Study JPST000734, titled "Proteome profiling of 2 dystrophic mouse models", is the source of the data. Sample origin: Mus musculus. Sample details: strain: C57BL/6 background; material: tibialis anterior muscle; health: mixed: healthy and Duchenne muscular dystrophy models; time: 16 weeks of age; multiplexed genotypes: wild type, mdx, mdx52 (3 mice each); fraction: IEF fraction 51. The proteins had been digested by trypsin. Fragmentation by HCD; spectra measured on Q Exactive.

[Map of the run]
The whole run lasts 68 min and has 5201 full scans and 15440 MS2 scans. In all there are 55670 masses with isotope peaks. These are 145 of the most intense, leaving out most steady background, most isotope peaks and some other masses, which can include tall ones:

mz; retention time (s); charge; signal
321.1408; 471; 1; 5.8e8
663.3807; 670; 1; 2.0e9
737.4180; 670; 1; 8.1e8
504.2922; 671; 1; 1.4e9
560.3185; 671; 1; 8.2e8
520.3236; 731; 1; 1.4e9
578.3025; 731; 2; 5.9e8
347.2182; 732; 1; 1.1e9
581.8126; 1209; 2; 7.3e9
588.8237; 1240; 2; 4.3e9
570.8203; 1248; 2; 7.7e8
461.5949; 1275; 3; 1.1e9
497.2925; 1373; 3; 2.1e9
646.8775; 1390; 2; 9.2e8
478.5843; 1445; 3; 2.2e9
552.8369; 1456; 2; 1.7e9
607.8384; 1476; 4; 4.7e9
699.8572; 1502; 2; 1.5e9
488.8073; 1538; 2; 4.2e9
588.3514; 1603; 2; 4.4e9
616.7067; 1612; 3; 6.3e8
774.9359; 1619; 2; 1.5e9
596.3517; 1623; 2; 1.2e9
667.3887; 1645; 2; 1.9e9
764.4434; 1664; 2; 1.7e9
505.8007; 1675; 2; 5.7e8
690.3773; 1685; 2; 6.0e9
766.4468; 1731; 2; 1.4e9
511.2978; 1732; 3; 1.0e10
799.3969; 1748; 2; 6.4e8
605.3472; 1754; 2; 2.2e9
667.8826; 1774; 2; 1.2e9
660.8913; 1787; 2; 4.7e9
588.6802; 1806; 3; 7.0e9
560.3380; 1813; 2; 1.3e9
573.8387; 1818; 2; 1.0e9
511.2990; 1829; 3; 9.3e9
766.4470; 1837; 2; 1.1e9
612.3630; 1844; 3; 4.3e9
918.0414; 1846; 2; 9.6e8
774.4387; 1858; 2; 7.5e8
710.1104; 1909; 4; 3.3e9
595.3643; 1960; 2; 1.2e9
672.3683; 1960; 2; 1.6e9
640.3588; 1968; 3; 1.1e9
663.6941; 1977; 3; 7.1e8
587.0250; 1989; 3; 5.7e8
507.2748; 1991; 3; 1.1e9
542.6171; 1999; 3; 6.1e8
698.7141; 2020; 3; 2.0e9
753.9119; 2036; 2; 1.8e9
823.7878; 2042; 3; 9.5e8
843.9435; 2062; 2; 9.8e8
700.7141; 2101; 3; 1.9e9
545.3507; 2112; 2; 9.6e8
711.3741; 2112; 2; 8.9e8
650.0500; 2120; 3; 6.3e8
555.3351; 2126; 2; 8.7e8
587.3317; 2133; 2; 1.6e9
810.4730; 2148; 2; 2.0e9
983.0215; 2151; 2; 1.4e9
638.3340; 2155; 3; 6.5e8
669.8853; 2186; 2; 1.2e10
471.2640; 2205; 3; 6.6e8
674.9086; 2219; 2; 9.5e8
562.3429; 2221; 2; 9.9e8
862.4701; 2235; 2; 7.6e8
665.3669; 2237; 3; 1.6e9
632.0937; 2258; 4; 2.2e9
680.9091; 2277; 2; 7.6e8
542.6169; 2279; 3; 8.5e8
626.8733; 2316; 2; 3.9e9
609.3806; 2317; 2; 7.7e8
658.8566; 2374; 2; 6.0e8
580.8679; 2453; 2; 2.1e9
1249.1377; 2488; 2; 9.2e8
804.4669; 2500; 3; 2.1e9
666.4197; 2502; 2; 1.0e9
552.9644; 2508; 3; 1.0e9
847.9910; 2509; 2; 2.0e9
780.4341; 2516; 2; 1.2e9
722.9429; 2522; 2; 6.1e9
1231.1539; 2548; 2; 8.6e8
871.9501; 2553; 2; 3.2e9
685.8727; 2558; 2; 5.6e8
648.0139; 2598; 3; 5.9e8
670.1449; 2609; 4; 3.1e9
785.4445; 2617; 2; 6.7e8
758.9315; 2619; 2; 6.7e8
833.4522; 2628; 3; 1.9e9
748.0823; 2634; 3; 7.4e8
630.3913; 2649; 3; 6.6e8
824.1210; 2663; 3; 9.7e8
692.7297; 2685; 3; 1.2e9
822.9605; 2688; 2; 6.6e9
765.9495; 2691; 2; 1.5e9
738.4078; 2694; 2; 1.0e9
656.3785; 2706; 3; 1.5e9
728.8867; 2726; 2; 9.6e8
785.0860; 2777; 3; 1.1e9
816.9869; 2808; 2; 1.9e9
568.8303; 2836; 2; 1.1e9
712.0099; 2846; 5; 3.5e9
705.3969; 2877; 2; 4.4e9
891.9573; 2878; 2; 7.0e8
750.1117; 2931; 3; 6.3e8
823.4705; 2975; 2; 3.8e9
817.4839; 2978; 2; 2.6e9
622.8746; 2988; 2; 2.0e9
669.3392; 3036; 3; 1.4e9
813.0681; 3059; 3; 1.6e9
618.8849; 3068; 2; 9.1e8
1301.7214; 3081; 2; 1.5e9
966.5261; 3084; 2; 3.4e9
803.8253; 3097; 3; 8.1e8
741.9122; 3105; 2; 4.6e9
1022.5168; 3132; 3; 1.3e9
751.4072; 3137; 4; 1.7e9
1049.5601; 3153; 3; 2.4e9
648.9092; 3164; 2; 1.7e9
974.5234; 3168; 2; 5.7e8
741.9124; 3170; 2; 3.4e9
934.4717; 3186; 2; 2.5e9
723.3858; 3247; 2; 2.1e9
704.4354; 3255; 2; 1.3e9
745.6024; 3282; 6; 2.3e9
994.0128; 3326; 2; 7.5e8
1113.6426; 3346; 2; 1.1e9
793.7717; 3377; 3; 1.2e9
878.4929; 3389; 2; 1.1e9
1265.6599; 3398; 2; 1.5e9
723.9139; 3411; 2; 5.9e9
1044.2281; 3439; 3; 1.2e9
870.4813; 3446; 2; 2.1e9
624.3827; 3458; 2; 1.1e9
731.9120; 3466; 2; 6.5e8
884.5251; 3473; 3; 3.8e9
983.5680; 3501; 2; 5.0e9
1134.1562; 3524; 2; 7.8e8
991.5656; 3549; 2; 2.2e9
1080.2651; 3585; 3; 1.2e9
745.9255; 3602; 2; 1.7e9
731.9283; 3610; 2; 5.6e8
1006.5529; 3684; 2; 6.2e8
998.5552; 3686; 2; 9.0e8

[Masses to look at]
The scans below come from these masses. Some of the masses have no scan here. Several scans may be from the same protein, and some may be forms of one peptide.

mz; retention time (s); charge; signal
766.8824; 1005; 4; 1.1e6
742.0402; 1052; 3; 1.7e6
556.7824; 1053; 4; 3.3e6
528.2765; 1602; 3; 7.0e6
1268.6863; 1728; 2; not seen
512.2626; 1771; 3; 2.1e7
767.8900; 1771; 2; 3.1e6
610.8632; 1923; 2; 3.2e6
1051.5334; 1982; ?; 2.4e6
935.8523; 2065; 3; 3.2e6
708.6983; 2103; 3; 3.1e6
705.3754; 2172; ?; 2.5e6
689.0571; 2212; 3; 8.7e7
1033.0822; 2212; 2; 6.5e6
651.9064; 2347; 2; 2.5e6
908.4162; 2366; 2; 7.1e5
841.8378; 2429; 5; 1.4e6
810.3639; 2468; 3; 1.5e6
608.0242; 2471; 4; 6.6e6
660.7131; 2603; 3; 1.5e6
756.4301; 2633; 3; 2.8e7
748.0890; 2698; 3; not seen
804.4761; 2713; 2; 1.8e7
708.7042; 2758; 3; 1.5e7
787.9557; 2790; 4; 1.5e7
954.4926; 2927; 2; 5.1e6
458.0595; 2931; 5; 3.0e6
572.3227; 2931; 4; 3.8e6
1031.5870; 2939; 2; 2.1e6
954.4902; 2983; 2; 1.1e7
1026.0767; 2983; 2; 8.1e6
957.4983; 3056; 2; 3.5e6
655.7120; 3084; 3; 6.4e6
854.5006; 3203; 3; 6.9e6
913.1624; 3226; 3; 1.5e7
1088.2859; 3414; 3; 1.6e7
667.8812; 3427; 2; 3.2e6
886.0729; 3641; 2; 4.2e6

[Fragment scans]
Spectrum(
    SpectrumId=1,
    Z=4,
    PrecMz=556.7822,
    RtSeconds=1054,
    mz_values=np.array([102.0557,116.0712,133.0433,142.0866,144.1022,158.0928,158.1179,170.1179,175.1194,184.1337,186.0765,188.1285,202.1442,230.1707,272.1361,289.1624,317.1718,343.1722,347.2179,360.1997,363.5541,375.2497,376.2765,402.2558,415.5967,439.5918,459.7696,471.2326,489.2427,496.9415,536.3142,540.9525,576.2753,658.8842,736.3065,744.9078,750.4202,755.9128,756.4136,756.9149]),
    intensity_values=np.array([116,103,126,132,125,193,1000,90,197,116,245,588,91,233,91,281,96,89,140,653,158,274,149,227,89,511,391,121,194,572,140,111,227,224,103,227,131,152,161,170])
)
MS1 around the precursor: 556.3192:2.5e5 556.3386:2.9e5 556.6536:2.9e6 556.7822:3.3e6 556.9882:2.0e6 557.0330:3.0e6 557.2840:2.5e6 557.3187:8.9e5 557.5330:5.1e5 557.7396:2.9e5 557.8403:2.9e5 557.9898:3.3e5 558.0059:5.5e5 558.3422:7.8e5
Best candidate: [+229.1629]-SK[+229.1629]REELDGDC[+57.0215]SEAGGR
Posterior probability: 0.98
Source protein: Serine/threonine/tyrosine-interacting-like protein 2 (Styxl2, Q148W8)
Annotation: 102.0557 = imm(E) | 133.0433 = imm(C(cam)) | 158.0928 = y1-NH3 | 175.1194 = y1 | 230.1707 = whole tag | 272.1361 = y3-NH3 | 289.1624 = y3 | 343.1722 = y4-NH3 | 360.1997 = y4 | 363.5541 = b5³⁺ | 439.5918 = b7³⁺ | 471.2326 = y5-H2O | 489.2427 = y5 | 496.9415 = b9³⁺ | 536.3142 = b5-NH3²⁺ | 576.2753 = y6 | 658.8842 = b7²⁺ | 736.3065 = y7 | 744.9078 = b9²⁺

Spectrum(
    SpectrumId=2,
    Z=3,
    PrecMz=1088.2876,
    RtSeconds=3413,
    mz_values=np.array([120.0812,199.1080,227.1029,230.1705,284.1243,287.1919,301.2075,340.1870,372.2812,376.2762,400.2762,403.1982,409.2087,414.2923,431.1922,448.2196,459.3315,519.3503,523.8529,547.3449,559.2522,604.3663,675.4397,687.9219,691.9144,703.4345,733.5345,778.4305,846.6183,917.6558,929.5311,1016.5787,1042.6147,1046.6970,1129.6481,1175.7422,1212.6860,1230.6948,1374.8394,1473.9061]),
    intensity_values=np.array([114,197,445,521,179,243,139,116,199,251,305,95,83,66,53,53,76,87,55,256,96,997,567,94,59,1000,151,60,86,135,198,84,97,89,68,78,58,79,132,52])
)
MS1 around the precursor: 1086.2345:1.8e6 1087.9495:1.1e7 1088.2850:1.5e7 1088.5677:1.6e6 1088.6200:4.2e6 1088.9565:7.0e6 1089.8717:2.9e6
Best candidate: [+229.1629]-GLFGVPELSTPEGFQVAQEEALK[+229.1629]K[+229.1629] picked at isotope +1
Posterior probability: 0.99
Source protein: Mitochondrial intermediate peptidase (Mipep, A6H611)
Annotation: 120.0812 = imm(F) | 199.1080 = TP internal | 227.1029 = PE internal | 230.1705 = whole tag | 284.1243 = PEG internal | 287.1919 = b1 | 340.1870 = PEL internal | 372.2812 = a2 | 376.2762 = y1 | 400.2762 = b2 | 431.1922 = PEGF internal | 459.3315 = y4²⁺ | 519.3503 = a3 | 523.8529 = y5²⁺ | 547.3449 = b3 | 559.2522 = PEGFQ internal | 604.3663 = b4 | 675.4397 = a5 | 687.9219 = y8²⁺ | 703.4345 = b5 | 733.5345 = y2 | 846.6183 = y3 | 917.6558 = y4 | 929.5311 = b7 | 1016.5787 = y14²⁺ | 1042.6147 = b8 | 1046.6970 = y5 | 1129.6481 = b9 | 1175.7422 = y6 | 1212.6860 = b10-H2O | 1230.6948 = b10 | 1374.8394 = y8 | 1473.9061 = y9

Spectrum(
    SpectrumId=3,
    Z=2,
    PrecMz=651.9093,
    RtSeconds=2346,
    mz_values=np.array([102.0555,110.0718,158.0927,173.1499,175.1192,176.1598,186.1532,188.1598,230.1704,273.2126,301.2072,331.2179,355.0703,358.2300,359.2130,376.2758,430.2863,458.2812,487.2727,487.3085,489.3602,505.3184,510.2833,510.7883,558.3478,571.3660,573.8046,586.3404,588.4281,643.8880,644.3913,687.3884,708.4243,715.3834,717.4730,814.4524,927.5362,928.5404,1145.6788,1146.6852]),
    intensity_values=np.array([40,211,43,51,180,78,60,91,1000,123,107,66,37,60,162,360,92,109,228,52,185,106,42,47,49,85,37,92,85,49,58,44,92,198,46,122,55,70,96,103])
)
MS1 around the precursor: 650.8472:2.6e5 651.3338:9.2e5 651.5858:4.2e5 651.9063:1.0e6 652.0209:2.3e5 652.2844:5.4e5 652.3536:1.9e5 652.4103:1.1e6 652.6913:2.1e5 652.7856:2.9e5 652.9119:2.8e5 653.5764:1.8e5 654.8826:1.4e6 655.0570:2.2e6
Best candidate: [+229.1629]-AGEVEVLK[+229.1629]
Posterior probability: 0.99
Source protein: tRNA endonuclease ANKZF1 (Ankzf1, Q80UU1)
Annotation: 102.0555 = imm(E) | 230.1704 = whole tag | 273.2126 = a1 | 301.2072 = b1 | 358.2300 = b2 | 376.2758 = y1 | 487.2727 = b3 | 489.3602 = y2 | 558.3478 = a4 | 586.3404 = b4 | 588.4281 = y3 | 687.3884 = a5 | 715.3834 = b5 | 717.4730 = y4 | 814.4524 = b6 | 927.5362 = b7

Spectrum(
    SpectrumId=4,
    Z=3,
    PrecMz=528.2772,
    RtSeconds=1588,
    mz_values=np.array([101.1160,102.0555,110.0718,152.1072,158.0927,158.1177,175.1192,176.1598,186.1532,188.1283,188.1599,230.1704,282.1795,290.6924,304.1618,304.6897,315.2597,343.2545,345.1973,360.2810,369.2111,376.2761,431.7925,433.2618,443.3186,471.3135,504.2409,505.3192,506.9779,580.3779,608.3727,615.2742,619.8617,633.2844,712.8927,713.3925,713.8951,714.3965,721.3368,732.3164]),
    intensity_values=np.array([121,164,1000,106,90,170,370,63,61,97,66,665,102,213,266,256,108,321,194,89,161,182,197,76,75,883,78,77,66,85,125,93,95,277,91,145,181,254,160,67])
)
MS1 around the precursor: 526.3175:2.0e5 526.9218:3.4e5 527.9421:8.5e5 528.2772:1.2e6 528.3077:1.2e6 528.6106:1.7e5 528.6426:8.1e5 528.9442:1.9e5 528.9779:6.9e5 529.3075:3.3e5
Best candidate: unidentified

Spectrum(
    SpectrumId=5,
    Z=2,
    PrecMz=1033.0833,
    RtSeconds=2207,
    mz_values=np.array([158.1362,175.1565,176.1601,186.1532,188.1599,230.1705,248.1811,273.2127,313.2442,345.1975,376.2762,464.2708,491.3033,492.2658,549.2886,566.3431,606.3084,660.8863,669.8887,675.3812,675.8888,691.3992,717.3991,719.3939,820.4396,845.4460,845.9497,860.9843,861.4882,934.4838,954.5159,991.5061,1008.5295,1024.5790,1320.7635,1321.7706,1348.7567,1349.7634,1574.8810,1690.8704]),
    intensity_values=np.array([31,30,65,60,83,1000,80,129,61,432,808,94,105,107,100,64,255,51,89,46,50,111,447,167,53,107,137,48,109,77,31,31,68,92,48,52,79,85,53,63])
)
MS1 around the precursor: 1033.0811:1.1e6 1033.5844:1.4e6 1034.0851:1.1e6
Best candidate: [+229.1629]-DFGGITNGK[+229.1629]PEDK[+229.1629]
Posterior probability: 0.99
Source protein: Complex I assembly factor ACAD9, mitochondrial (Acad9, Q8JZN5)
Annotation: 230.1705 = whole tag | 345.1975 = b1 | 376.2762 = y1 | 464.2708 = a2 | 491.3033 = y2 | 492.2658 = b2 | 549.2886 = b3 | 566.3431 = y6²⁺ | 606.3084 = b4 | 691.3992 = a5 | 717.3991 = y4 | 719.3939 = b5 | 820.4396 = b6 | 845.4460 = b12²⁺ | 845.9497 = b12²⁺ iso1 | 860.9843 = y12²⁺ | 934.4838 = b7 | 991.5061 = b8 | 1320.7635 = a9 | 1321.7706 = a9 iso1 | 1348.7567 = b9 | 1349.7634 = b9 iso1

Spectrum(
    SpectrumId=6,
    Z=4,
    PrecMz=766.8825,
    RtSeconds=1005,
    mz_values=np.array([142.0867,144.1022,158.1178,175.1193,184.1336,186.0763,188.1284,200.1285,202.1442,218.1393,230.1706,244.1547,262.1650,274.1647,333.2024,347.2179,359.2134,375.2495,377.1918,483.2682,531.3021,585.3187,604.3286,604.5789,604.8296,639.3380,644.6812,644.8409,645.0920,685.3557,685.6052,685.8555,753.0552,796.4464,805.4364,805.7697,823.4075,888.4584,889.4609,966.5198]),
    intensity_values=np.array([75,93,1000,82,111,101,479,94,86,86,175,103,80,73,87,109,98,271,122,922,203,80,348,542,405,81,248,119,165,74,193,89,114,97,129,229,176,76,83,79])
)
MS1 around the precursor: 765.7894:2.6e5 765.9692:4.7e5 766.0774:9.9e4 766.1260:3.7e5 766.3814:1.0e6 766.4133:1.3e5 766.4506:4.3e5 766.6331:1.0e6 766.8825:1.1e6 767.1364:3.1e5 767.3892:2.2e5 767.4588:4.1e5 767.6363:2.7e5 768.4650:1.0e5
Best candidate: no confident match

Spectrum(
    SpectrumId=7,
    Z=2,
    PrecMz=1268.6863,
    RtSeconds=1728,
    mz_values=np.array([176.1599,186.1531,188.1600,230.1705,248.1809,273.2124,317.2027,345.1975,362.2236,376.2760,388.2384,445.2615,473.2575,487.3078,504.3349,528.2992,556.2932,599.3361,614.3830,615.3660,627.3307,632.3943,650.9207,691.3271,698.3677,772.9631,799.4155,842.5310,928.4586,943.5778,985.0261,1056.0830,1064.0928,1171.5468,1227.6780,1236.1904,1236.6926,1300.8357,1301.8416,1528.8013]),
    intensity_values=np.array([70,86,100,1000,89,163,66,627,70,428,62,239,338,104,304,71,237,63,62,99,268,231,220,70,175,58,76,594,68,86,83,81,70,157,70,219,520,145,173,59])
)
Best candidate: [+229.1629]-DQM[+15.9949]AATEQDK[+229.1629]TPLQQK[+229.1629] picked at isotope +1
Posterior probability: 0.50
Could also be: [+229.1629]-DQM[+15.9949]AATEQ[+0.9840]DK[+229.1629]TPLQQK[+229.1629], probability 0.40
The extra dalton could be deamidation or an isotope peak.
Source protein: Sarcoplasmic/endoplasmic reticulum calcium ATPase 1 (Atp2a1, Q8R429)
Annotation, taking the likeliest candidate: 230.1705 = whole tag | 317.2027 = a1 | 345.1975 = b1 | 376.2760 = y1 | 445.2615 = a2 | 473.2575 = b2 | 487.3078 = y2-NH3 | 504.3349 = y2 | 556.2932 = b3-CH4SO | 614.3830 = y3-H2O | 615.3660 = y3-NH3 | 627.3307 = b4-CH4SO | 632.3943 = y3 | 691.3271 = b4 | 698.3677 = b5-CH4SO | 799.4155 = b6-CH4SO | 842.5310 = y5 | 928.4586 = b7-CH4SO | 943.5778 = y6 | 1171.5468 = b9-CH4SO | 1236.1904 = parent-CH4SO²⁺ | 1236.6926 = parent-CH4SO²⁺ iso1 | 1300.8357 = y7 | 1301.8416 = y7 iso1 | 1528.8013 = b10-CH4SO

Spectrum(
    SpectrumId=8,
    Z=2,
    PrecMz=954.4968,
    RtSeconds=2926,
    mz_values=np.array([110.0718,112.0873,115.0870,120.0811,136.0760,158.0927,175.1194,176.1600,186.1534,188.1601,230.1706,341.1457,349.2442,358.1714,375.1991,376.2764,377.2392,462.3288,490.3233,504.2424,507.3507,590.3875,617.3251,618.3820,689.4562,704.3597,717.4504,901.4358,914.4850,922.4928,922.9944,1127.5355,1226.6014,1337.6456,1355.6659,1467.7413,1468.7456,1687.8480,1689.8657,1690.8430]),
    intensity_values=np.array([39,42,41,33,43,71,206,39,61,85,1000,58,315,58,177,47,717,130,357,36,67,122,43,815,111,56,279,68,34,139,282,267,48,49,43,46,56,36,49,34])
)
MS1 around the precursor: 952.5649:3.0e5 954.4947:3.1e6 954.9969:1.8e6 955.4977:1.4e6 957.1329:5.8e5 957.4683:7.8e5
Best candidate: [+229.1629]-FIQVPENM[+15.9949]SIEE[+14.0157]GR
Posterior probability: 0.75
Could also be: [+229.1629]-FIQVP[+15.9949]ENMSIEE[+14.0157]GR, probability 0.10
The peaks do not settle the modification site.
Source protein: Myotilin (Myot, Q9JIF9)
Annotation, taking the likeliest candidate: 112.0873 = imm(R-NH3) | 120.0811 = imm(F) | 158.0927 = y1-NH3 | 175.1194 = y1 | 230.1706 = whole tag | 341.1457 = PEN internal | 349.2442 = a1 | 358.1714 = y3-NH3 | 375.1991 = y3 | 377.2392 = b1 | 462.3288 = a2 | 490.3233 = b2 | 504.2424 = y4 | 590.3875 = a3 | 617.3251 = y5 | 618.3820 = b3 | 689.4562 = a4 | 704.3597 = y6 | 717.4504 = b4 | 901.4358 = y8-CH4SO | 922.4928 = parent-CH4SO²⁺ | 922.9944 = parent-CH4SO²⁺ iso1 | 1127.5355 = y10-CH4SO | 1226.6014 = y11-CH4SO | 1467.7413 = y13-CH4SO | 1468.7456 = y13-CH4SO iso1

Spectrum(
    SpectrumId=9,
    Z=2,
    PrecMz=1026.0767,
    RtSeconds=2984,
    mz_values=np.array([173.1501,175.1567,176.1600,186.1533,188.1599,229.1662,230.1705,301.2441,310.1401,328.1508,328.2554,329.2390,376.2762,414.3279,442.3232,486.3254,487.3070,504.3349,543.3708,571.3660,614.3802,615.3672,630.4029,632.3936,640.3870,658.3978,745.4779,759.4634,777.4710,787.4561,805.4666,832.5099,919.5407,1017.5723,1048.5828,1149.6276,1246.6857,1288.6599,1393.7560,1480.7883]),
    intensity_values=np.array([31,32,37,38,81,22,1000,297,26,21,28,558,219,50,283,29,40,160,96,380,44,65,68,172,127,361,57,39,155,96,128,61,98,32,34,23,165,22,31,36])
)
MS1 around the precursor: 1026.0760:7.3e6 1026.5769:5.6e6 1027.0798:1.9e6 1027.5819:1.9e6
Best candidate: [+229.1629]-VLESFPTESSIQQK[+229.1629]
Posterior probability: 0.99
Source protein: Protein zyg-11 homolog B (Zyg11b, Q3UFS0)
Annotation: 230.1705 = whole tag | 301.2441 = a1 | 310.1401 = PTE-H2O internal | 328.1508 = PTE internal | 329.2390 = b1 | 376.2762 = y1 | 414.3279 = a2 | 442.3232 = b2 | 486.3254 = y2-H2O | 487.3070 = y2-NH3 | 504.3349 = y2 | 543.3708 = a3 | 571.3660 = b3 | 614.3802 = y3-H2O | 615.3672 = y3-NH3 | 630.4029 = a4 | 632.3936 = y3 | 640.3870 = b4-H2O | 658.3978 = b4 | 745.4779 = y4 | 777.4710 = a5 | 787.4561 = b5-H2O | 805.4666 = b5 | 832.5099 = y5 | 919.5407 = y6 | 1017.5723 = parent-NH3²⁺ | 1048.5828 = y7 | 1149.6276 = y8 | 1246.6857 = y9 | 1288.6599 = b10-H2O | 1393.7560 = y10 | 1480.7883 = y11

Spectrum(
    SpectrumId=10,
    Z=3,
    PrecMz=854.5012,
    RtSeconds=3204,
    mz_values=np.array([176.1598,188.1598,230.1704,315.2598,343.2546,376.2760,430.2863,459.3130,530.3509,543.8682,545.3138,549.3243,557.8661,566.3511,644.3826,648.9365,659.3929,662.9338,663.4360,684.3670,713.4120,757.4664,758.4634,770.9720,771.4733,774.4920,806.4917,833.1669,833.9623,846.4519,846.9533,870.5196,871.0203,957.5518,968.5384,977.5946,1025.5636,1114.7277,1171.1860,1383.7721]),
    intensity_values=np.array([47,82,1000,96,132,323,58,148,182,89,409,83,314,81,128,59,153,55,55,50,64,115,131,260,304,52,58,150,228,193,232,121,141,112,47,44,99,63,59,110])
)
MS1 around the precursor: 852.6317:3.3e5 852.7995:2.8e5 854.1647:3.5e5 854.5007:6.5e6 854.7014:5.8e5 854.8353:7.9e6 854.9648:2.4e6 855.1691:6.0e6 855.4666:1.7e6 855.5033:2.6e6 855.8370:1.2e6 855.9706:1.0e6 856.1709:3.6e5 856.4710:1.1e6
Best candidate: [+229.1629]-LSDVLK[+229.1629]PLTDAQVEAM[+15.9949]K[+229.1629]
Posterior probability: 0.99
Source protein: Symplekin (Sympk, Q80X82)
Annotation: 230.1704 = whole tag | 315.2598 = a1 | 343.2546 = b1 | 376.2760 = y1 | 430.2863 = b2 | 459.3130 = y2-CH4SO | 530.3509 = y3-CH4SO | 545.3138 = b3 | 557.8661 = b6²⁺ | 644.3826 = b4 | 659.3929 = y4-CH4SO | 662.9338 = b8²⁺ | 663.4360 = b8²⁺ iso1 | 757.4664 = b5 | 758.4634 = y5-CH4SO | 770.9720 = b10²⁺ | 771.4733 = b10²⁺ iso1 | 806.4917 = b11²⁺ | 833.1669 = parent-CH4SO³⁺ | 870.5196 = b12²⁺ | 871.0203 = b12²⁺ iso1 | 957.5518 = y7-CH4SO | 1114.7277 = b6 | 1383.7721 = y11-CH4SO

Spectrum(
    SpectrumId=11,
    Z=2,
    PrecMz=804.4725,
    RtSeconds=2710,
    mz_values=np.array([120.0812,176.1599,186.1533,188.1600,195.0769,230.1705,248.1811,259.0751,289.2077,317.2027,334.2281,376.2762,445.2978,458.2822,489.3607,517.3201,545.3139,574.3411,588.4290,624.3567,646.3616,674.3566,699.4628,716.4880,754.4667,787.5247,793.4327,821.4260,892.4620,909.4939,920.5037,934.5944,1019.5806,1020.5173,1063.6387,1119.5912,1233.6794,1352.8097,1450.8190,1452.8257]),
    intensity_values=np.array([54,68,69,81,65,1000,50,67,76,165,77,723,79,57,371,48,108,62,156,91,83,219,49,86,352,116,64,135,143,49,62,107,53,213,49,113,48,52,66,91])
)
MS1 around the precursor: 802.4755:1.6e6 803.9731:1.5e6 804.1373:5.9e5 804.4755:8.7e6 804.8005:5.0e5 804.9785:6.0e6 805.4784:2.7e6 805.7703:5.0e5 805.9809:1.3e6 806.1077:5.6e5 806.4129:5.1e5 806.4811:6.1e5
Best candidate: [+229.1629]-SK[+100.0160]EFAQVIK[+229.1629]
Posterior probability: 0.90
Source protein: Fumarate hydratase, mitochondrial (Fh, P97807)
Annotation: 120.0812 = imm(F) | 230.1705 = whole tag | 289.2077 = a1 | 317.2027 = b1 | 376.2762 = y1 | 489.3607 = y2 | 517.3201 = a2 | 545.3139 = b2 | 588.4290 = y3 | 646.3616 = a3 | 674.3566 = b3 | 699.4628 = y4-NH3 | 716.4880 = y4 | 787.5247 = y5 | 793.4327 = a4 | 821.4260 = b4 | 892.4620 = b5 | 934.5944 = y6 | 1020.5173 = b6 | 1063.6387 = y7 | 1119.5912 = b7

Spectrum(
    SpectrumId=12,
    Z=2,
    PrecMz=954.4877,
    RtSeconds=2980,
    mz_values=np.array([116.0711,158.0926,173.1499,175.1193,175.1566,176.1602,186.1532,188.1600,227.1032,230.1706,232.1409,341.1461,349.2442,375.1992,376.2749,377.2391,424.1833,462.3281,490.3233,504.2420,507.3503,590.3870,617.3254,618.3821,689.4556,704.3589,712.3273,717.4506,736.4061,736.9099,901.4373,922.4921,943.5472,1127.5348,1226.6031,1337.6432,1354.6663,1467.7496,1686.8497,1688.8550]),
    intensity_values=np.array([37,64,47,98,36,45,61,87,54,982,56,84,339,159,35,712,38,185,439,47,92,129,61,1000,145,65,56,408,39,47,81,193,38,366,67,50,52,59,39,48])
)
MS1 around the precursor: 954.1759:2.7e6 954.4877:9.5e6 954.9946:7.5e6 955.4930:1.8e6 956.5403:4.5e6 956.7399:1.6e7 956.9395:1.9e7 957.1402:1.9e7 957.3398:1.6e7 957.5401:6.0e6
Best candidate: [+229.1629]-FIQVPENM[+15.9949]SIEE[+14.0157]GR
Posterior probability: 0.85
Source protein: Myotilin (Myot, Q9JIF9)
Annotation: 158.0926 = y1-NH3 | 175.1193 = y1 | 227.1032 = PE internal | 230.1706 = whole tag | 232.1409 = y2 | 341.1461 = PEN internal | 349.2442 = a1 | 375.1992 = y3 | 377.2391 = b1 | 462.3281 = a2 | 490.3233 = b2 | 504.2420 = y4 | 590.3870 = a3 | 617.3254 = y5 | 618.3821 = b3 | 689.4556 = a4 | 704.3589 = y6 | 717.4506 = b4 | 901.4373 = y8-CH4SO | 922.4921 = parent-CH4SO²⁺ | 943.5472 = b6 | 1127.5348 = y10-CH4SO | 1226.6031 = y11-CH4SO | 1354.6663 = y12-CH4SO | 1467.7496 = y13-CH4SO

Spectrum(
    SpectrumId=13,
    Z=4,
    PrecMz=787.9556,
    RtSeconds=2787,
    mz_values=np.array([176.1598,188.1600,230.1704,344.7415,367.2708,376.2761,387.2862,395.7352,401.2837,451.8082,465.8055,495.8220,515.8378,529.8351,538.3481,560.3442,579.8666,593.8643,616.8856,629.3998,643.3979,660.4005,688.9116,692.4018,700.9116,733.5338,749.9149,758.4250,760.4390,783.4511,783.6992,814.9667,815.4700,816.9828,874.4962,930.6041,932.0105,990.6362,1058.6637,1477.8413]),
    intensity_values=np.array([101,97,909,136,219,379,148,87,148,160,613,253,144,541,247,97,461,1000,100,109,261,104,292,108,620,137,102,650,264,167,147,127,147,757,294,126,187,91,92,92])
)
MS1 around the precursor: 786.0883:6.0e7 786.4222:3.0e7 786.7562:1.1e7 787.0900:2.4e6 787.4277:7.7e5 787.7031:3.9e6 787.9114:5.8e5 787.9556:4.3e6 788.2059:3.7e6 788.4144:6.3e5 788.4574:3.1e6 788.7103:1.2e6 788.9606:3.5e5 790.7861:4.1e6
Best candidate: [+229.1629]-MAK[+229.1629]S[-18.0106]SLAGSDGALTWVNNATK[+229.1629]K[+229.1629]
Posterior probability: 0.15
Could also be: [+229.1629]-MAK[+229.1629]SS[-18.0106]LAGSDGALTWVNNATK[+229.1629]K[+229.1629], probability 0.15
The peaks do not settle the modification site.
Source protein: DNA topoisomerase 2-beta (Top2b, Q64511), if the peptide is right
Annotation, taking the likeliest candidate: 230.1704 = whole tag | 367.2708 = y2²⁺ | 376.2761 = y1 | 529.8351 = b6²⁺ | 593.8643 = b8²⁺ | 616.8856 = y7²⁺ | 700.9116 = y8-H2O²⁺ | 733.5338 = y2 | 749.9149 = b12-H2O²⁺ | 760.4390 = y9²⁺ | 783.4511 = parent-H2O⁴⁺ | 783.6992 = parent-NH3⁴⁺ | 815.4700 = b13²⁺ | 816.9828 = y10²⁺ | 1058.6637 = b6

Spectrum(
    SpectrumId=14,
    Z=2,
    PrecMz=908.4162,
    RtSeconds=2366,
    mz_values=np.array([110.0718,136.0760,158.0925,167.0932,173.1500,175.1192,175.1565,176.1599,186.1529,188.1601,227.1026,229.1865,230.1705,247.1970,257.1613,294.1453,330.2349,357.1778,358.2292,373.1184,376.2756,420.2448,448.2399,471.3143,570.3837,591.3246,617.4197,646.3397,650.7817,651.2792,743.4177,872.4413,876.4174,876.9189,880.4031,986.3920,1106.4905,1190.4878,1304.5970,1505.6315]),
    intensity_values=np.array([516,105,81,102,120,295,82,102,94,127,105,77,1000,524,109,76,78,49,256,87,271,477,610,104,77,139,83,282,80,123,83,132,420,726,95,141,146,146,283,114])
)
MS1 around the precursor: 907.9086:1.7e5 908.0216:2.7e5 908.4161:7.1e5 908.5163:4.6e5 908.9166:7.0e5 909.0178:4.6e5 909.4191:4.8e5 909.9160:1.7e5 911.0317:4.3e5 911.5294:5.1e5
Best candidate: [+229.1629]-W[+31.9898]PTPEC[+57.0215]EM[+15.9949]VAYR
Posterior probability: 0.40
Source protein: Protein zyg-11 homolog B (Zyg11b, Q3UFS0), if the peptide is right
Annotation: 136.0760 = imm(Y) | 158.0925 = y1-NH3 | 175.1192 = y1 | 230.1705 = whole tag | 420.2448 = a1 | 448.2399 = b1 | 591.3246 = y5-CH4SO | 646.3397 = b3 | 872.4413 = b5 | 876.4174 = parent-CH4SO²⁺ | 876.9189 = parent-CH4SO²⁺ iso1 | 880.4031 = y7-CH4SO | 1106.4905 = y9-CH4SO | 1304.5970 = y11-CH4SO

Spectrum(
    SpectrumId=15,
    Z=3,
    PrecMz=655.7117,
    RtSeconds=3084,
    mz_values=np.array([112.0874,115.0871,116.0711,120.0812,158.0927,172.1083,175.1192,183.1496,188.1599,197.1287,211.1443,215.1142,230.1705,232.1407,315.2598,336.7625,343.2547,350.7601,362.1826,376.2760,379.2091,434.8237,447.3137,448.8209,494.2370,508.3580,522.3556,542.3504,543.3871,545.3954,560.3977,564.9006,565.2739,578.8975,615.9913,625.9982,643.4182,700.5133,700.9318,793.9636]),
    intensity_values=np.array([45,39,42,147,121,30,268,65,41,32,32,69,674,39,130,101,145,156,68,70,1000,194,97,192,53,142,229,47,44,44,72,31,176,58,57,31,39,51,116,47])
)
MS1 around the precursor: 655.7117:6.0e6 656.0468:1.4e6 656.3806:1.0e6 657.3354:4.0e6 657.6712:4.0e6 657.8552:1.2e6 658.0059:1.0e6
Best candidate: [+229.1629]-IK[+229.1629]PVFIEDAN[+0.9840]FGR
Posterior probability: 0.99
Source protein: Voltage-dependent calcium channel subunit alpha-2/delta-1 (Cacna2d1, O08532)
Annotation: 112.0874 = imm(R-NH3) | 120.0812 = imm(F) | 158.0927 = y1-NH3 | 175.1192 = y1 | 197.1287 = PV internal | 215.1142 = y2-NH3 | 230.1705 = whole tag | 232.1407 = y2 | 315.2598 = a1 | 343.2547 = b1 | 350.7601 = b2²⁺ | 362.1826 = y3-NH3 | 379.2091 = y3 | 448.8209 = b4²⁺ | 494.2370 = y4 | 522.3556 = b5²⁺ | 565.2739 = y5 | 578.8975 = b6²⁺ | 643.4182 = b7²⁺ | 700.5133 = b2 | 700.9318 = b8²⁺ | 793.9636 = b10²⁺

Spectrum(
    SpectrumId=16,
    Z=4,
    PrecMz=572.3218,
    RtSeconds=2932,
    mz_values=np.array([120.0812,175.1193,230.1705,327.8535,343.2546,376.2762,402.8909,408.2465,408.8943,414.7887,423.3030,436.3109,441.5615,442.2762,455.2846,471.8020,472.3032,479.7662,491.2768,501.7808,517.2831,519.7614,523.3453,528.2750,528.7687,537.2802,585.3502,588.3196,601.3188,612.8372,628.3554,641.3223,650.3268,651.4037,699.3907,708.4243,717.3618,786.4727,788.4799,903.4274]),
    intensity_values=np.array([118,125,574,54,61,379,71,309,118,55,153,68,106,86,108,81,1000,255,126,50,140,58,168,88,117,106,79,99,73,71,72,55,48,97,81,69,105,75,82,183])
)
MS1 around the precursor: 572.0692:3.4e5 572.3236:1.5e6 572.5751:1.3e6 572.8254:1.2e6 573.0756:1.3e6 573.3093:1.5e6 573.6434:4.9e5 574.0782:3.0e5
Best candidate: [+229.1629]-LK[+229.1629]GADPEDVITGAFK[+229.1629] with a calcium ion in place of two protons (+37.947 Da) (unlocalised)
Posterior probability: 0.90
Source protein: Myosin regulatory light chain 11 (Myl11, P97457)
Annotation: 120.0812 = imm(F) | 230.1705 = whole tag | 343.2546 = b1 | 376.2762 = y1 | 414.7887 = b4²⁺ | 472.3032 = b5²⁺ | 523.3453 = y2 | 585.3502 = b7²⁺ | 651.4037 = y4

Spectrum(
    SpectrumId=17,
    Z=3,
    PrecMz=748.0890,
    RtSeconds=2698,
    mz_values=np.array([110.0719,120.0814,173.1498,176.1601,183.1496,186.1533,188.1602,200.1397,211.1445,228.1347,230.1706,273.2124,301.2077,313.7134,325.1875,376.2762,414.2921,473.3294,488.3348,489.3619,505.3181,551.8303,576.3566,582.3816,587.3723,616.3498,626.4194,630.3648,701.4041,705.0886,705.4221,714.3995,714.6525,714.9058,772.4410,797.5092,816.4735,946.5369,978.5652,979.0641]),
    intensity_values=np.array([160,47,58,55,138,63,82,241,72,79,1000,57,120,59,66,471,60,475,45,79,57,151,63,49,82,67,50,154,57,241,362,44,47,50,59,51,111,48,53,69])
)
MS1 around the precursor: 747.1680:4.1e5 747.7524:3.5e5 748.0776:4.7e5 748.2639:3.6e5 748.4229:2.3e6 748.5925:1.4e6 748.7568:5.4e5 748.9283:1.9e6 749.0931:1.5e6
Best candidate: no reliable match

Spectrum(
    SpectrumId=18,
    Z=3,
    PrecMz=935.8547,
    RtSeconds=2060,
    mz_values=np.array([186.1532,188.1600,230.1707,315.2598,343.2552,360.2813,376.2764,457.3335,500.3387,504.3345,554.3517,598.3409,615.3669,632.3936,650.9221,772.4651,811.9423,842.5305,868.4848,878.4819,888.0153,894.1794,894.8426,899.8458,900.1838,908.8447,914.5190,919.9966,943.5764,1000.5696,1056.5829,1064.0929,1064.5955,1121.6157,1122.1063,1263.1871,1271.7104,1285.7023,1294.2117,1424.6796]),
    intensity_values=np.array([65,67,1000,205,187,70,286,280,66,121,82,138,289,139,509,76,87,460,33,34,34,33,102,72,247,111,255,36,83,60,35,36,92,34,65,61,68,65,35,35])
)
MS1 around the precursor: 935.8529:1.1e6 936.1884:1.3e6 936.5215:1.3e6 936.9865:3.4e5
Best candidate: [+229.1629]-IR[+0.9840]DQM[+15.9949]AATEQDK[+229.1629]TPLQQK[+229.1629]
Posterior probability: 0.85
Source protein: Sarcoplasmic/endoplasmic reticulum calcium ATPase 1 (Atp2a1, Q8R429)
Annotation: 230.1707 = whole tag | 315.2598 = a1 | 343.2552 = b1 | 376.2764 = y1 | 500.3387 = b2 | 504.3345 = y2 | 598.3409 = b3-NH3 | 615.3669 = b3 | 632.3936 = y3 | 650.9221 = y7²⁺ | 772.4651 = y9²⁺ | 842.5305 = y5 | 914.5190 = y12-NH3²⁺ | 943.5764 = y6

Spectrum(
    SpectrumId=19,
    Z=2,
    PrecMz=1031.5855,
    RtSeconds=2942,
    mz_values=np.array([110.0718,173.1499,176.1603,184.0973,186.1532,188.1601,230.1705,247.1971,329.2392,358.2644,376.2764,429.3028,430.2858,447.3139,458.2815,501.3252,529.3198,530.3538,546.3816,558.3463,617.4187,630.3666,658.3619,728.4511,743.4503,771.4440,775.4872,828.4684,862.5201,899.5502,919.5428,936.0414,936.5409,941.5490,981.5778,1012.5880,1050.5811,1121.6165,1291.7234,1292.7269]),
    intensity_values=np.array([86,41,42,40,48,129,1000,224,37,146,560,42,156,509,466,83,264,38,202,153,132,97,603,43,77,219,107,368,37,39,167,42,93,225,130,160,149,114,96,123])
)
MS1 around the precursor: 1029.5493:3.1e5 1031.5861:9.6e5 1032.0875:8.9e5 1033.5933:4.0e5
Best candidate: [+229.1629]-K[+100.0160]AEIGIAMGSGTAVAK[+229.1629]
Posterior probability: 0.90
Source protein: Sarcoplasmic/endoplasmic reticulum calcium ATPase 1 (Atp2a1, Q8R429) (or a close relative)
Annotation: 230.1705 = whole tag | 358.2644 = y1-H2O | 376.2764 = y1 | 429.3028 = y2-H2O | 430.2858 = a1 | 447.3139 = y2 | 458.2815 = b1 | 501.3252 = a2 | 529.3198 = b2 | 546.3816 = y3 | 617.4187 = y4 | 630.3666 = a3 | 658.3619 = b3 | 743.4503 = a4 | 771.4440 = b4 | 775.4872 = y6 | 828.4684 = b5 | 862.5201 = y7 | 919.5428 = y8 | 941.5490 = b6 | 1012.5880 = b7 | 1050.5811 = y9 | 1121.6165 = y10 | 1291.7234 = y12 | 1292.7269 = y12 iso1

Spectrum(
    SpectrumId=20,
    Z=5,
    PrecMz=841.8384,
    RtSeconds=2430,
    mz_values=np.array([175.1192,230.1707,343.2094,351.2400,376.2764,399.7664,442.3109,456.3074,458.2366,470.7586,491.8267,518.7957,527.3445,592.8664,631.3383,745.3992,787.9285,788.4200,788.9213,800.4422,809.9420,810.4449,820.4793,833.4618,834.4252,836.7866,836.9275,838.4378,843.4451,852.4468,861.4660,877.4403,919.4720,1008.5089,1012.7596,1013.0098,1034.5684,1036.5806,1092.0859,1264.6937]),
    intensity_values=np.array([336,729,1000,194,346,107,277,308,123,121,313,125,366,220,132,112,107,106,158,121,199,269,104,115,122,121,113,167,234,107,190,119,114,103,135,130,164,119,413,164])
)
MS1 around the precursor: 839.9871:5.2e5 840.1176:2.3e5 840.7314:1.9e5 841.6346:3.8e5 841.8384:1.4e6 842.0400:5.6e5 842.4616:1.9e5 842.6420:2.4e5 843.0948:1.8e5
Best candidate: [+229.1629]-K[+229.1629]NPLAAMMEEEPESARPEEGK[+229.1629]SQDGNNAEK[+229.1629] picked at isotope +2
Posterior probability: 0.90
Source protein: SH3 and cysteine-rich domain-containing protein 3 (Stac3, Q8BZ71)
Annotation: 230.1707 = whole tag | 351.2400 = b2²⁺ | 376.2764 = y1 | 399.7664 = b3²⁺ | 456.3074 = b4²⁺ | 491.8267 = b5²⁺ | 527.3445 = b6²⁺ | 592.8664 = b7²⁺ | 834.4252 = y19³⁺ | 843.4451 = y6-H2O | 861.4660 = y6 | 877.4403 = y20³⁺ | 1008.5089 = b14²⁺

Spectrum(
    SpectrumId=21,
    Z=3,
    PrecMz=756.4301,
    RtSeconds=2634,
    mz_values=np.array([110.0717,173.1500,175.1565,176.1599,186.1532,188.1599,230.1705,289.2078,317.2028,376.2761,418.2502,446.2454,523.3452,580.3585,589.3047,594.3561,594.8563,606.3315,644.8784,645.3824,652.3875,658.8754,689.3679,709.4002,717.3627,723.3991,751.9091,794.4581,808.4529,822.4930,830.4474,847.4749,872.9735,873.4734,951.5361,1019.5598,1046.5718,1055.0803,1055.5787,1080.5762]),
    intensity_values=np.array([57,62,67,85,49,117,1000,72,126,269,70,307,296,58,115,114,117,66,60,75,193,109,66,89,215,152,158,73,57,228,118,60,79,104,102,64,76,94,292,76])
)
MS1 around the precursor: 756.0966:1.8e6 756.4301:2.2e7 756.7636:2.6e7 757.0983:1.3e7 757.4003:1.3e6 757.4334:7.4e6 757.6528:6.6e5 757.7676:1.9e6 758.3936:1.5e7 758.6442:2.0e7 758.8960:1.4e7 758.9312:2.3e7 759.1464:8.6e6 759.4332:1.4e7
Best candidate: [+229.1629]-SEE[+14.0157]QLK[+229.1629]EEGIEFK[+229.1629]
Posterior probability: 0.85
Source protein: Dihydrolipoyl dehydrogenase, mitochondrial (Dld, O08749)
Annotation: 230.1705 = whole tag | 289.2078 = a1 | 317.2028 = b1 | 376.2761 = y1 | 418.2502 = a2 | 446.2454 = b2 | 523.3452 = y2 | 589.3047 = b3 | 594.3561 = b6²⁺ | 594.8563 = b6²⁺ iso1 | 652.3875 = y3 | 658.8754 = b7²⁺ | 689.3679 = a4 | 717.3627 = b4 | 723.3991 = b8²⁺ | 751.9091 = b9²⁺ | 808.4529 = b10²⁺ | 822.4930 = y5 | 830.4474 = b5 | 872.9735 = b11²⁺ | 873.4734 = b11²⁺ iso1 | 951.5361 = y6 | 1080.5762 = y7

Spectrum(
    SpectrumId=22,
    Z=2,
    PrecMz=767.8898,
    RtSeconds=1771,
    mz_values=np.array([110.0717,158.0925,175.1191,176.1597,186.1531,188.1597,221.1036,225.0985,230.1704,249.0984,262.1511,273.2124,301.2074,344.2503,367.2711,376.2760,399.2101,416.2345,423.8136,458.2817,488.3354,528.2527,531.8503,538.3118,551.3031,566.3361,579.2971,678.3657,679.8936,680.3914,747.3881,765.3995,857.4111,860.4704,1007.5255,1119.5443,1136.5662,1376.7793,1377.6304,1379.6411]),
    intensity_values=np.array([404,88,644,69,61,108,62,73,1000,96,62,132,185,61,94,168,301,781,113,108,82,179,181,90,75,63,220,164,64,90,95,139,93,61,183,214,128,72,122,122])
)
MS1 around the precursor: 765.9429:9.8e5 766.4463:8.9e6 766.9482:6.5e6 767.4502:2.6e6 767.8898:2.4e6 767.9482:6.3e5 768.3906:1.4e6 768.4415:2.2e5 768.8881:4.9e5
Best candidate: [+229.1629]-ADYVSLEEHSR
Posterior probability: 0.99
Source protein: Uveal autoantigen with coiled-coil domains and ankyrin repeats (Uaca, Q8CGB3)
Annotation: 110.0717 = imm(H) | 158.0925 = y1-NH3 | 175.1191 = y1 | 225.0985 = HS internal | 230.1704 = whole tag | 262.1511 = y2 | 273.2124 = a1 | 301.2074 = b1 | 399.2101 = y3 | 416.2345 = b2 | 528.2527 = y4 | 551.3031 = a3 | 579.2971 = b3 | 678.3657 = b4 | 747.3881 = b5-H2O | 765.3995 = b5 | 857.4111 = y7 | 860.4704 = b6-H2O | 1007.5255 = b7 | 1119.5443 = y9 | 1136.5662 = b8

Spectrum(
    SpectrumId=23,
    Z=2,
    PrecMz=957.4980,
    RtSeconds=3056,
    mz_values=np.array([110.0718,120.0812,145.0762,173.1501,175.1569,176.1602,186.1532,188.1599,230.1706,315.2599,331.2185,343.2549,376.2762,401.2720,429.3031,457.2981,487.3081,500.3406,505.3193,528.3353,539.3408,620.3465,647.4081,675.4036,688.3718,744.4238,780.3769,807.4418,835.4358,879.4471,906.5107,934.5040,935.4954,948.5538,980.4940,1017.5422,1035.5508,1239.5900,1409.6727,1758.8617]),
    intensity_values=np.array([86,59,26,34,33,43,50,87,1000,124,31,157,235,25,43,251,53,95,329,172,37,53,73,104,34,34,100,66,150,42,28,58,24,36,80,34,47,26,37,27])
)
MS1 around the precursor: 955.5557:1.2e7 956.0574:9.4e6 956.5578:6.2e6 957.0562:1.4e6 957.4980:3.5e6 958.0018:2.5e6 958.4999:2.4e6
Best candidate: [+229.1629]-LNAFC[+57.0215]VTVC[+57.0215]DEK[+229.1629]
Posterior probability: 0.99
Source protein: Intermembrane lipid transfer protein VPS13C (Vps13c, Q8BX70)
Annotation: 120.0812 = imm(F) | 230.1706 = whole tag | 315.2599 = a1 | 343.2549 = b1 | 376.2762 = y1 | 429.3031 = a2 | 457.2981 = b2 | 487.3081 = y2-H2O | 500.3406 = a3 | 505.3193 = y2 | 528.3353 = b3 | 620.3465 = y3 | 647.4081 = a4 | 675.4036 = b4 | 780.3769 = y4 | 807.4418 = a5 | 835.4358 = b5 | 879.4471 = y5 | 906.5107 = a6 | 934.5040 = b6 | 980.4940 = y6 | 1017.5422 = b7-H2O | 1035.5508 = b7 | 1239.5900 = y8 | 1409.6727 = b10

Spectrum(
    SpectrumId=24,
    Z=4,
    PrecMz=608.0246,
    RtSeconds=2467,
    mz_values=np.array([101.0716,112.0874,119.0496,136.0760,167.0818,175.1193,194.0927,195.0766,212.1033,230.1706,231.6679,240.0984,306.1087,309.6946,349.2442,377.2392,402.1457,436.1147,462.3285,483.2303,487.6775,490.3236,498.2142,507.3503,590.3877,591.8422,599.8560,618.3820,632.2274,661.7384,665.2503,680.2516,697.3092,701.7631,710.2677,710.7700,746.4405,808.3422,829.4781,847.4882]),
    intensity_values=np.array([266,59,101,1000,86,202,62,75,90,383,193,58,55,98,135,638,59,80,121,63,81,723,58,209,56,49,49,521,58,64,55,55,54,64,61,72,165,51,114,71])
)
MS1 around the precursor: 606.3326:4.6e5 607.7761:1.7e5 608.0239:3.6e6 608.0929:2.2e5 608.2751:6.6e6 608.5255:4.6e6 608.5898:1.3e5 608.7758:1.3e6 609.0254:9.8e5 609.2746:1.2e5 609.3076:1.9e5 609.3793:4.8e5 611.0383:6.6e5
Best candidate: [+229.1629]-FIQQTYPSGGEEQAQYC[+57.0215]R + a calcium ion in place of two protons (+37.947 Da) (site open)
Posterior probability: 0.90
Source protein: Programmed cell death 6-interacting protein (Pdcd6ip, Q9WU78)
Annotation: 101.0716 = imm(Q) | 112.0874 = imm(R-NH3) | 136.0760 = imm(Y) | 175.1193 = y1 | 230.1706 = whole tag | 349.2442 = a1 | 377.2392 = b1 | 462.3285 = a2 | 487.6775 = y7-H2O²⁺ | 490.3236 = b2 | 498.2142 = y3 | 590.3877 = a3 | 618.3820 = b3 | 661.7384 = y11²⁺ | 697.3092 = y5 | 710.2677 = y12²⁺ | 710.7700 = y12²⁺ iso1 | 746.4405 = b4 | 808.3422 = y6-NH3 | 829.4781 = b5-H2O | 847.4882 = b5

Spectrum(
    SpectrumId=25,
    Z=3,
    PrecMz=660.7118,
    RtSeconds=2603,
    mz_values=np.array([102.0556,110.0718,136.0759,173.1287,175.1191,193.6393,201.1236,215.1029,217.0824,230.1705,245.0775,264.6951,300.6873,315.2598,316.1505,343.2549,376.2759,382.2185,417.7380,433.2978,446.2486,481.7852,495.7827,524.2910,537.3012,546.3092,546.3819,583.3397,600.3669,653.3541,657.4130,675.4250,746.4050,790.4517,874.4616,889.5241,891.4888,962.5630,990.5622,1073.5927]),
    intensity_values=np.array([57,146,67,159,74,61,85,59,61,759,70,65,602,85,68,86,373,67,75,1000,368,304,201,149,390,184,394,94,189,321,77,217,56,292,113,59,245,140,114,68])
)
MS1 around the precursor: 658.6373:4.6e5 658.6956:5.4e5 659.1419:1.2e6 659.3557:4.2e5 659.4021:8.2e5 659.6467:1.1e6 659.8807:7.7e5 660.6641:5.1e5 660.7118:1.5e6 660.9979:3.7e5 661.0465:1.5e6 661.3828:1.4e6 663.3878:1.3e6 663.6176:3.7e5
Best candidate: [+229.1629]-RVDYAGVTVDELGK[+229.1629]
Posterior probability: 0.99
Source protein: Phosphatidylethanolamine-binding protein 1 (Pebp1, P70296)
Annotation: 102.0556 = imm(E) | 136.0759 = imm(Y) | 173.1287 = VT-CO internal | 193.6393 = b1²⁺ | 201.1236 = VT internal | 215.1029 = VD internal | 217.0824 = DE-CO internal | 230.1705 = whole tag | 245.0775 = DE internal | 300.6873 = b3²⁺ | 316.1505 = TVD internal | 376.2759 = y1 | 382.2185 = b4²⁺ | 417.7380 = b5²⁺ | 433.2978 = y2 | 446.2486 = b6²⁺ | 495.7827 = b7²⁺ | 537.3012 = b8-H2O²⁺ | 546.3092 = b8²⁺ | 546.3819 = y3 | 583.3397 = b3-NH3 | 600.3669 = b3 | 653.3541 = b10²⁺ | 657.4130 = y4-H2O | 675.4250 = y4 | 746.4050 = b4-NH3 | 790.4517 = y5 | 874.4616 = b6-NH3 | 889.5241 = y6 | 891.4888 = b6 | 962.5630 = a7 | 990.5622 = b7 | 1073.5927 = b8-H2O

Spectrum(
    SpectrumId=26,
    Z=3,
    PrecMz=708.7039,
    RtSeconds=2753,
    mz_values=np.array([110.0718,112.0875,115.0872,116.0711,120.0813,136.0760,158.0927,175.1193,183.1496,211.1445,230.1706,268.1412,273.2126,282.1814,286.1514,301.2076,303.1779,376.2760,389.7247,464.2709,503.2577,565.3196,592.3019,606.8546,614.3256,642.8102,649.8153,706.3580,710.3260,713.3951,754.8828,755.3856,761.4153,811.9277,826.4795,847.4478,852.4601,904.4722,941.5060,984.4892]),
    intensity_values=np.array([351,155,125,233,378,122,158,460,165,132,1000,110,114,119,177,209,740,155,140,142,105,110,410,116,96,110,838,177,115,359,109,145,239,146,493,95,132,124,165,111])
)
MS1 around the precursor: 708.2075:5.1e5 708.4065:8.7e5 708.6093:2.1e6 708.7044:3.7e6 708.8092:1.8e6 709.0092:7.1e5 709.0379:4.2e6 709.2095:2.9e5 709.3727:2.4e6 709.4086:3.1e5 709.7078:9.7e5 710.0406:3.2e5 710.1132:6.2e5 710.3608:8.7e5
Best candidate: [+229.1629]-AYTGRE[+14.0157]FDDLPLAEQR
Posterior probability: 0.85
Could also be: [+229.1629]-AYTGREFD[+14.0157]DLPLAEQR, probability 0.05
The peaks do not settle the modification site.
Source protein: Sarcoplasmic/endoplasmic reticulum calcium ATPase 1 (Atp2a1, Q8R429)
Annotation, taking the likeliest candidate: 112.0875 = imm(R-NH3) | 120.0813 = imm(F) | 136.0760 = imm(Y) | 158.0927 = y1-NH3 | 175.1193 = y1 | 183.1496 = LP-CO internal | 211.1445 = LP internal | 230.1706 = whole tag | 273.2126 = a1 | 282.1814 = PLA internal | 286.1514 = y2-NH3 | 301.2076 = b1 | 303.1779 = y2 | 389.7247 = b5²⁺ | 464.2709 = b2 | 503.2577 = y4 | 565.3196 = b3 | 592.3019 = b8²⁺ | 649.8153 = b9²⁺ | 706.3580 = b10²⁺ | 713.3951 = y6 | 754.8828 = b11²⁺ | 755.3856 = b11²⁺ iso1 | 761.4153 = b5-NH3 | 826.4795 = y7 | 904.4722 = b6-NH3 | 941.5060 = y8

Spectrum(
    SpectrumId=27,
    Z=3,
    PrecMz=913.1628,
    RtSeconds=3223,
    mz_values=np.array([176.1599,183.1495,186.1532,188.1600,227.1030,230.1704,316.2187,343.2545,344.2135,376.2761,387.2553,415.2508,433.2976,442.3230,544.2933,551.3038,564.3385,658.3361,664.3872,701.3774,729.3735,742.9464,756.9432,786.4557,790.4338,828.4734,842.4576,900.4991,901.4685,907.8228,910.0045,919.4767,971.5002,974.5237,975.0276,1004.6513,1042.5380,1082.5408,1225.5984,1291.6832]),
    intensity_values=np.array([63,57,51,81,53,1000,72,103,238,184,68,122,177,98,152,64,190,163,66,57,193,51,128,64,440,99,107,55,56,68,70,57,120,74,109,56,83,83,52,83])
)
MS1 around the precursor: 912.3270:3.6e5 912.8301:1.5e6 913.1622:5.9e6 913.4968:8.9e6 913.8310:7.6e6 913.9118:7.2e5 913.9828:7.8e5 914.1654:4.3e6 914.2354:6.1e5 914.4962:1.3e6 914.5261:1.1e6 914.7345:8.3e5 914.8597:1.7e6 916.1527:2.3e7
Best candidate: [+229.1629]-NAENAIEALK[+229.1629]E[+14.0157]YEPEMGK[+229.1629]
Posterior probability: 0.90
Source protein: Sarcoplasmic/endoplasmic reticulum calcium ATPase 1 (Atp2a1, Q8R429) (or a close relative)
Annotation: 227.1030 = EP internal | 230.1704 = whole tag | 316.2187 = a1 | 344.2135 = b1 | 376.2761 = y1 | 387.2553 = a2 | 415.2508 = b2 | 433.2976 = y2 | 544.2933 = b3 | 564.3385 = y3 | 658.3361 = b4 | 664.3872 = K[+229.1629]E[+14.0157]Y internal | 701.3774 = a5 | 729.3735 = b5 | 756.9432 = b10²⁺ | 790.4338 = y5 | 828.4734 = b11²⁺ | 842.4576 = b6 | 901.4685 = y6-H2O | 910.0045 = b12²⁺ | 919.4767 = y6 | 971.5002 = b7 | 974.5237 = b13²⁺ | 975.0276 = b13²⁺ iso1 | 1042.5380 = b8 | 1082.5408 = y7 | 1225.5984 = y8

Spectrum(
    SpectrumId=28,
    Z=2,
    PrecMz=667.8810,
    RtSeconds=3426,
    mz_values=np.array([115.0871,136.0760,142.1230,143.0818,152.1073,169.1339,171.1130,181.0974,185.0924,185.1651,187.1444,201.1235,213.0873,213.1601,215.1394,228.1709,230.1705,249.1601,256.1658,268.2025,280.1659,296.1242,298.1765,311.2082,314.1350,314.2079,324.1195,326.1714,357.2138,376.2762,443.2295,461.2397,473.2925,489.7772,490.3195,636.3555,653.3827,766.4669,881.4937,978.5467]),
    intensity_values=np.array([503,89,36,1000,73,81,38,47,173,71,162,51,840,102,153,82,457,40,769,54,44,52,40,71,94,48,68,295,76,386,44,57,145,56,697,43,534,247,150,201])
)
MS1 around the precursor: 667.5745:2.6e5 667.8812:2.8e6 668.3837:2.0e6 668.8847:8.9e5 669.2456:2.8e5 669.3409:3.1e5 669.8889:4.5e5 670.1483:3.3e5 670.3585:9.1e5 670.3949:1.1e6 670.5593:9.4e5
Best candidate: no peptide assigned

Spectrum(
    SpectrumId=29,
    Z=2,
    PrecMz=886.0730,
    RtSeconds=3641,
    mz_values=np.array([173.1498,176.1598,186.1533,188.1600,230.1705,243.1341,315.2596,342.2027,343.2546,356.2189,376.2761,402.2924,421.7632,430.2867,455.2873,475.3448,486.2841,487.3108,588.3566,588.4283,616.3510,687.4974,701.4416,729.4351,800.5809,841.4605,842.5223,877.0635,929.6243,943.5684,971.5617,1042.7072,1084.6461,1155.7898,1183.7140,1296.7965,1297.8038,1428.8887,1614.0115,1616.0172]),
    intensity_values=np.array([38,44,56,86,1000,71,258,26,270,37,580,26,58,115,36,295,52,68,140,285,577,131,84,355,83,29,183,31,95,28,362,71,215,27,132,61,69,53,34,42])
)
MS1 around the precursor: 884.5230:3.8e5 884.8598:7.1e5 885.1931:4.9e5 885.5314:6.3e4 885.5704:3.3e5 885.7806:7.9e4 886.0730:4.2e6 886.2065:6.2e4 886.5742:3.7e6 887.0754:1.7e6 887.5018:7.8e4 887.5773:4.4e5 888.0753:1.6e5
Best candidate: [+229.1629]-ISGEIIELVLVK[+229.1629]
Posterior probability: 0.99
Source protein: Intermembrane lipid transfer protein VPS13C (Vps13c, Q8BX70)
Annotation: 230.1705 = whole tag | 243.1341 = EI internal | 315.2596 = a1 | 342.2027 = ELV internal | 343.2546 = b1 | 356.2189 = EII internal | 376.2761 = y1 | 402.2924 = a2 | 430.2867 = b2 | 455.2873 = IELV internal | 475.3448 = y2 | 487.3108 = b3 | 588.3566 = a4 | 588.4283 = y3 | 616.3510 = b4 | 687.4974 = y4 | 701.4416 = a5 | 729.4351 = b5 | 800.5809 = y5 | 842.5223 = b6 | 877.0635 = parent-H2O²⁺ | 929.6243 = y6 | 943.5684 = a7 | 971.5617 = b7 | 1042.7072 = y7 | 1084.6461 = b8 | 1155.7898 = y8 | 1183.7140 = b9 | 1296.7965 = b10 | 1297.8038 = b10 iso1 | 1428.8887 = y11

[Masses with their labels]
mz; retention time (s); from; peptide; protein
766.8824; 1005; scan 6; not assigned; -
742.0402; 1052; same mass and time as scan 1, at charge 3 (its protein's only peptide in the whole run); [+229.1629]-SK[+229.1629]REELDGDC[+57.0215]SEAGGR; Styxl2 (rests on one peptide)
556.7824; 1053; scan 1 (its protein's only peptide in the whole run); [+229.1629]-SK[+229.1629]REELDGDC[+57.0215]SEAGGR; Styxl2 (rests on one peptide)
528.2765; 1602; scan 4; not assigned; -
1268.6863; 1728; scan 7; [+229.1629]-DQM[+15.9949]AATEQDK[+229.1629]TPLQQK[+229.1629] picked at isotope +1 (uncertain); Atp2a1
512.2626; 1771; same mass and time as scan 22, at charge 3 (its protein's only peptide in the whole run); [+229.1629]-ADYVSLEEHSR; Uaca (rests on one peptide)
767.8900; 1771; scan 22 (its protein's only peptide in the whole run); [+229.1629]-ADYVSLEEHSR; Uaca (rests on one peptide)
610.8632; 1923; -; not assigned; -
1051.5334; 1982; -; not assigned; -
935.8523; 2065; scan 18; [+229.1629]-IR[+0.9840]DQM[+15.9949]AATEQDK[+229.1629]TPLQQK[+229.1629]; Atp2a1
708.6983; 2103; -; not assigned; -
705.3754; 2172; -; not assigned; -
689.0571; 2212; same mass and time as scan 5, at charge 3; [+229.1629]-DFGGITNGK[+229.1629]PEDK[+229.1629]; Acad9
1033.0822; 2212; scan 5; [+229.1629]-DFGGITNGK[+229.1629]PEDK[+229.1629]; Acad9
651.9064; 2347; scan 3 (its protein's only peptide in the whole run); [+229.1629]-AGEVEVLK[+229.1629]; Ankzf1 (rests on one peptide)
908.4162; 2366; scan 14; [+229.1629]-W[+31.9898]PTPEC[+57.0215]EM[+15.9949]VAYR (only a guess); Zyg11b, if the peptide is right
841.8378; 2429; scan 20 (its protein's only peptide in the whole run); [+229.1629]-K[+229.1629]NPLAAMMEEEPESARPEEGK[+229.1629]SQDGNNAEK[+229.1629] picked at isotope +2; Stac3 (rests on one peptide)
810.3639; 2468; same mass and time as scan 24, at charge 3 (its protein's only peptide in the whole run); [+229.1629]-FIQQTYPSGGEEQAQYC[+57.0215]R plus a calcium ion in place of two protons (+37.947 Da), site not determined; Pdcd6ip (rests on one peptide)
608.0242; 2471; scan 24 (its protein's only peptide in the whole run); [+229.1629]-FIQQTYPSGGEEQAQYC[+57.0215]R with a calcium ion in place of two protons (+37.947 Da) (unlocalised); Pdcd6ip (rests on one peptide)
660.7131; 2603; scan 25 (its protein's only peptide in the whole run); [+229.1629]-RVDYAGVTVDELGK[+229.1629]; Pebp1 (rests on one peptide)
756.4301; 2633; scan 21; [+229.1629]-SEE[+14.0157]QLK[+229.1629]EEGIEFK[+229.1629]; Dld
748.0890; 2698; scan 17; not assigned; -
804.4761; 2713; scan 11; [+229.1629]-SK[+100.0160]EFAQVIK[+229.1629]; Fh
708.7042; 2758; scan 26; [+229.1629]-AYTGRE[+14.0157]FDDLPLAEQR (site uncertain); Atp2a1
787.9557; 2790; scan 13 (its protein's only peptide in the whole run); [+229.1629]-MAK[+229.1629]S[-18.0106]SLAGSDGALTWVNNATK[+229.1629]K[+229.1629] (only a guess); Top2b, if the peptide is right (rests on one peptide)
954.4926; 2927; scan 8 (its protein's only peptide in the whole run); [+229.1629]-FIQVPENM[+15.9949]SIEE[+14.0157]GR (site uncertain); Myot (rests on one peptide)
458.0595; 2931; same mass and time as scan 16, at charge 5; [+229.1629]-LK[+229.1629]GADPEDVITGAFK[+229.1629] with a calcium ion in place of two protons (+37.947 Da); the site is not settled; Myl11
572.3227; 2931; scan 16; [+229.1629]-LK[+229.1629]GADPEDVITGAFK[+229.1629], carrying a calcium ion in place of two protons (+37.947 Da) at an undetermined site; Myl11
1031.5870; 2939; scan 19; [+229.1629]-K[+100.0160]AEIGIAMGSGTAVAK[+229.1629]; Atp2a1 (or a close relative)
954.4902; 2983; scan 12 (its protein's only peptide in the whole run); [+229.1629]-FIQVPENM[+15.9949]SIEE[+14.0157]GR; Myot (rests on one peptide)
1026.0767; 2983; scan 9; [+229.1629]-VLESFPTESSIQQK[+229.1629]; Zyg11b
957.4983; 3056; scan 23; [+229.1629]-LNAFC[+57.0215]VTVC[+57.0215]DEK[+229.1629]; Vps13c
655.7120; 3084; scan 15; [+229.1629]-IK[+229.1629]PVFIEDAN[+0.9840]FGR; Cacna2d1
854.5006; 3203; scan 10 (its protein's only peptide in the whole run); [+229.1629]-LSDVLK[+229.1629]PLTDAQVEAM[+15.9949]K[+229.1629]; Sympk (rests on one peptide)
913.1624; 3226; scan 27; [+229.1629]-NAENAIEALK[+229.1629]E[+14.0157]YEPEMGK[+229.1629]; Atp2a1 (or a close relative)
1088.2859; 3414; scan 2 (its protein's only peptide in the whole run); [+229.1629]-GLFGVPELSTPEGFQVAQEEALK[+229.1629]K[+229.1629] picked at isotope +1; Mipep (rests on one peptide)
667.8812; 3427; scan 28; not assigned; -
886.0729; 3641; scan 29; [+229.1629]-ISGEIIELVLVK[+229.1629]; Vps13c

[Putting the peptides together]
- Scans 7, 18, 19, 26 and 27: 5 peptides of Sarcoplasmic/endoplasmic reticulum calcium ATPase 1 (Atp2a1, Q8R429). These scans cover residues 111-128, 235-252, 652-667 and 713-728 of its 994 residues. 2 of the peptides could also come from a close relative.
- Scans 23 and 29: 2 peptides of Intermembrane lipid transfer protein VPS13C (Vps13c, Q8BX70). These scans cover residues 1088-1099 and 2701-2712 of its 3748 residues.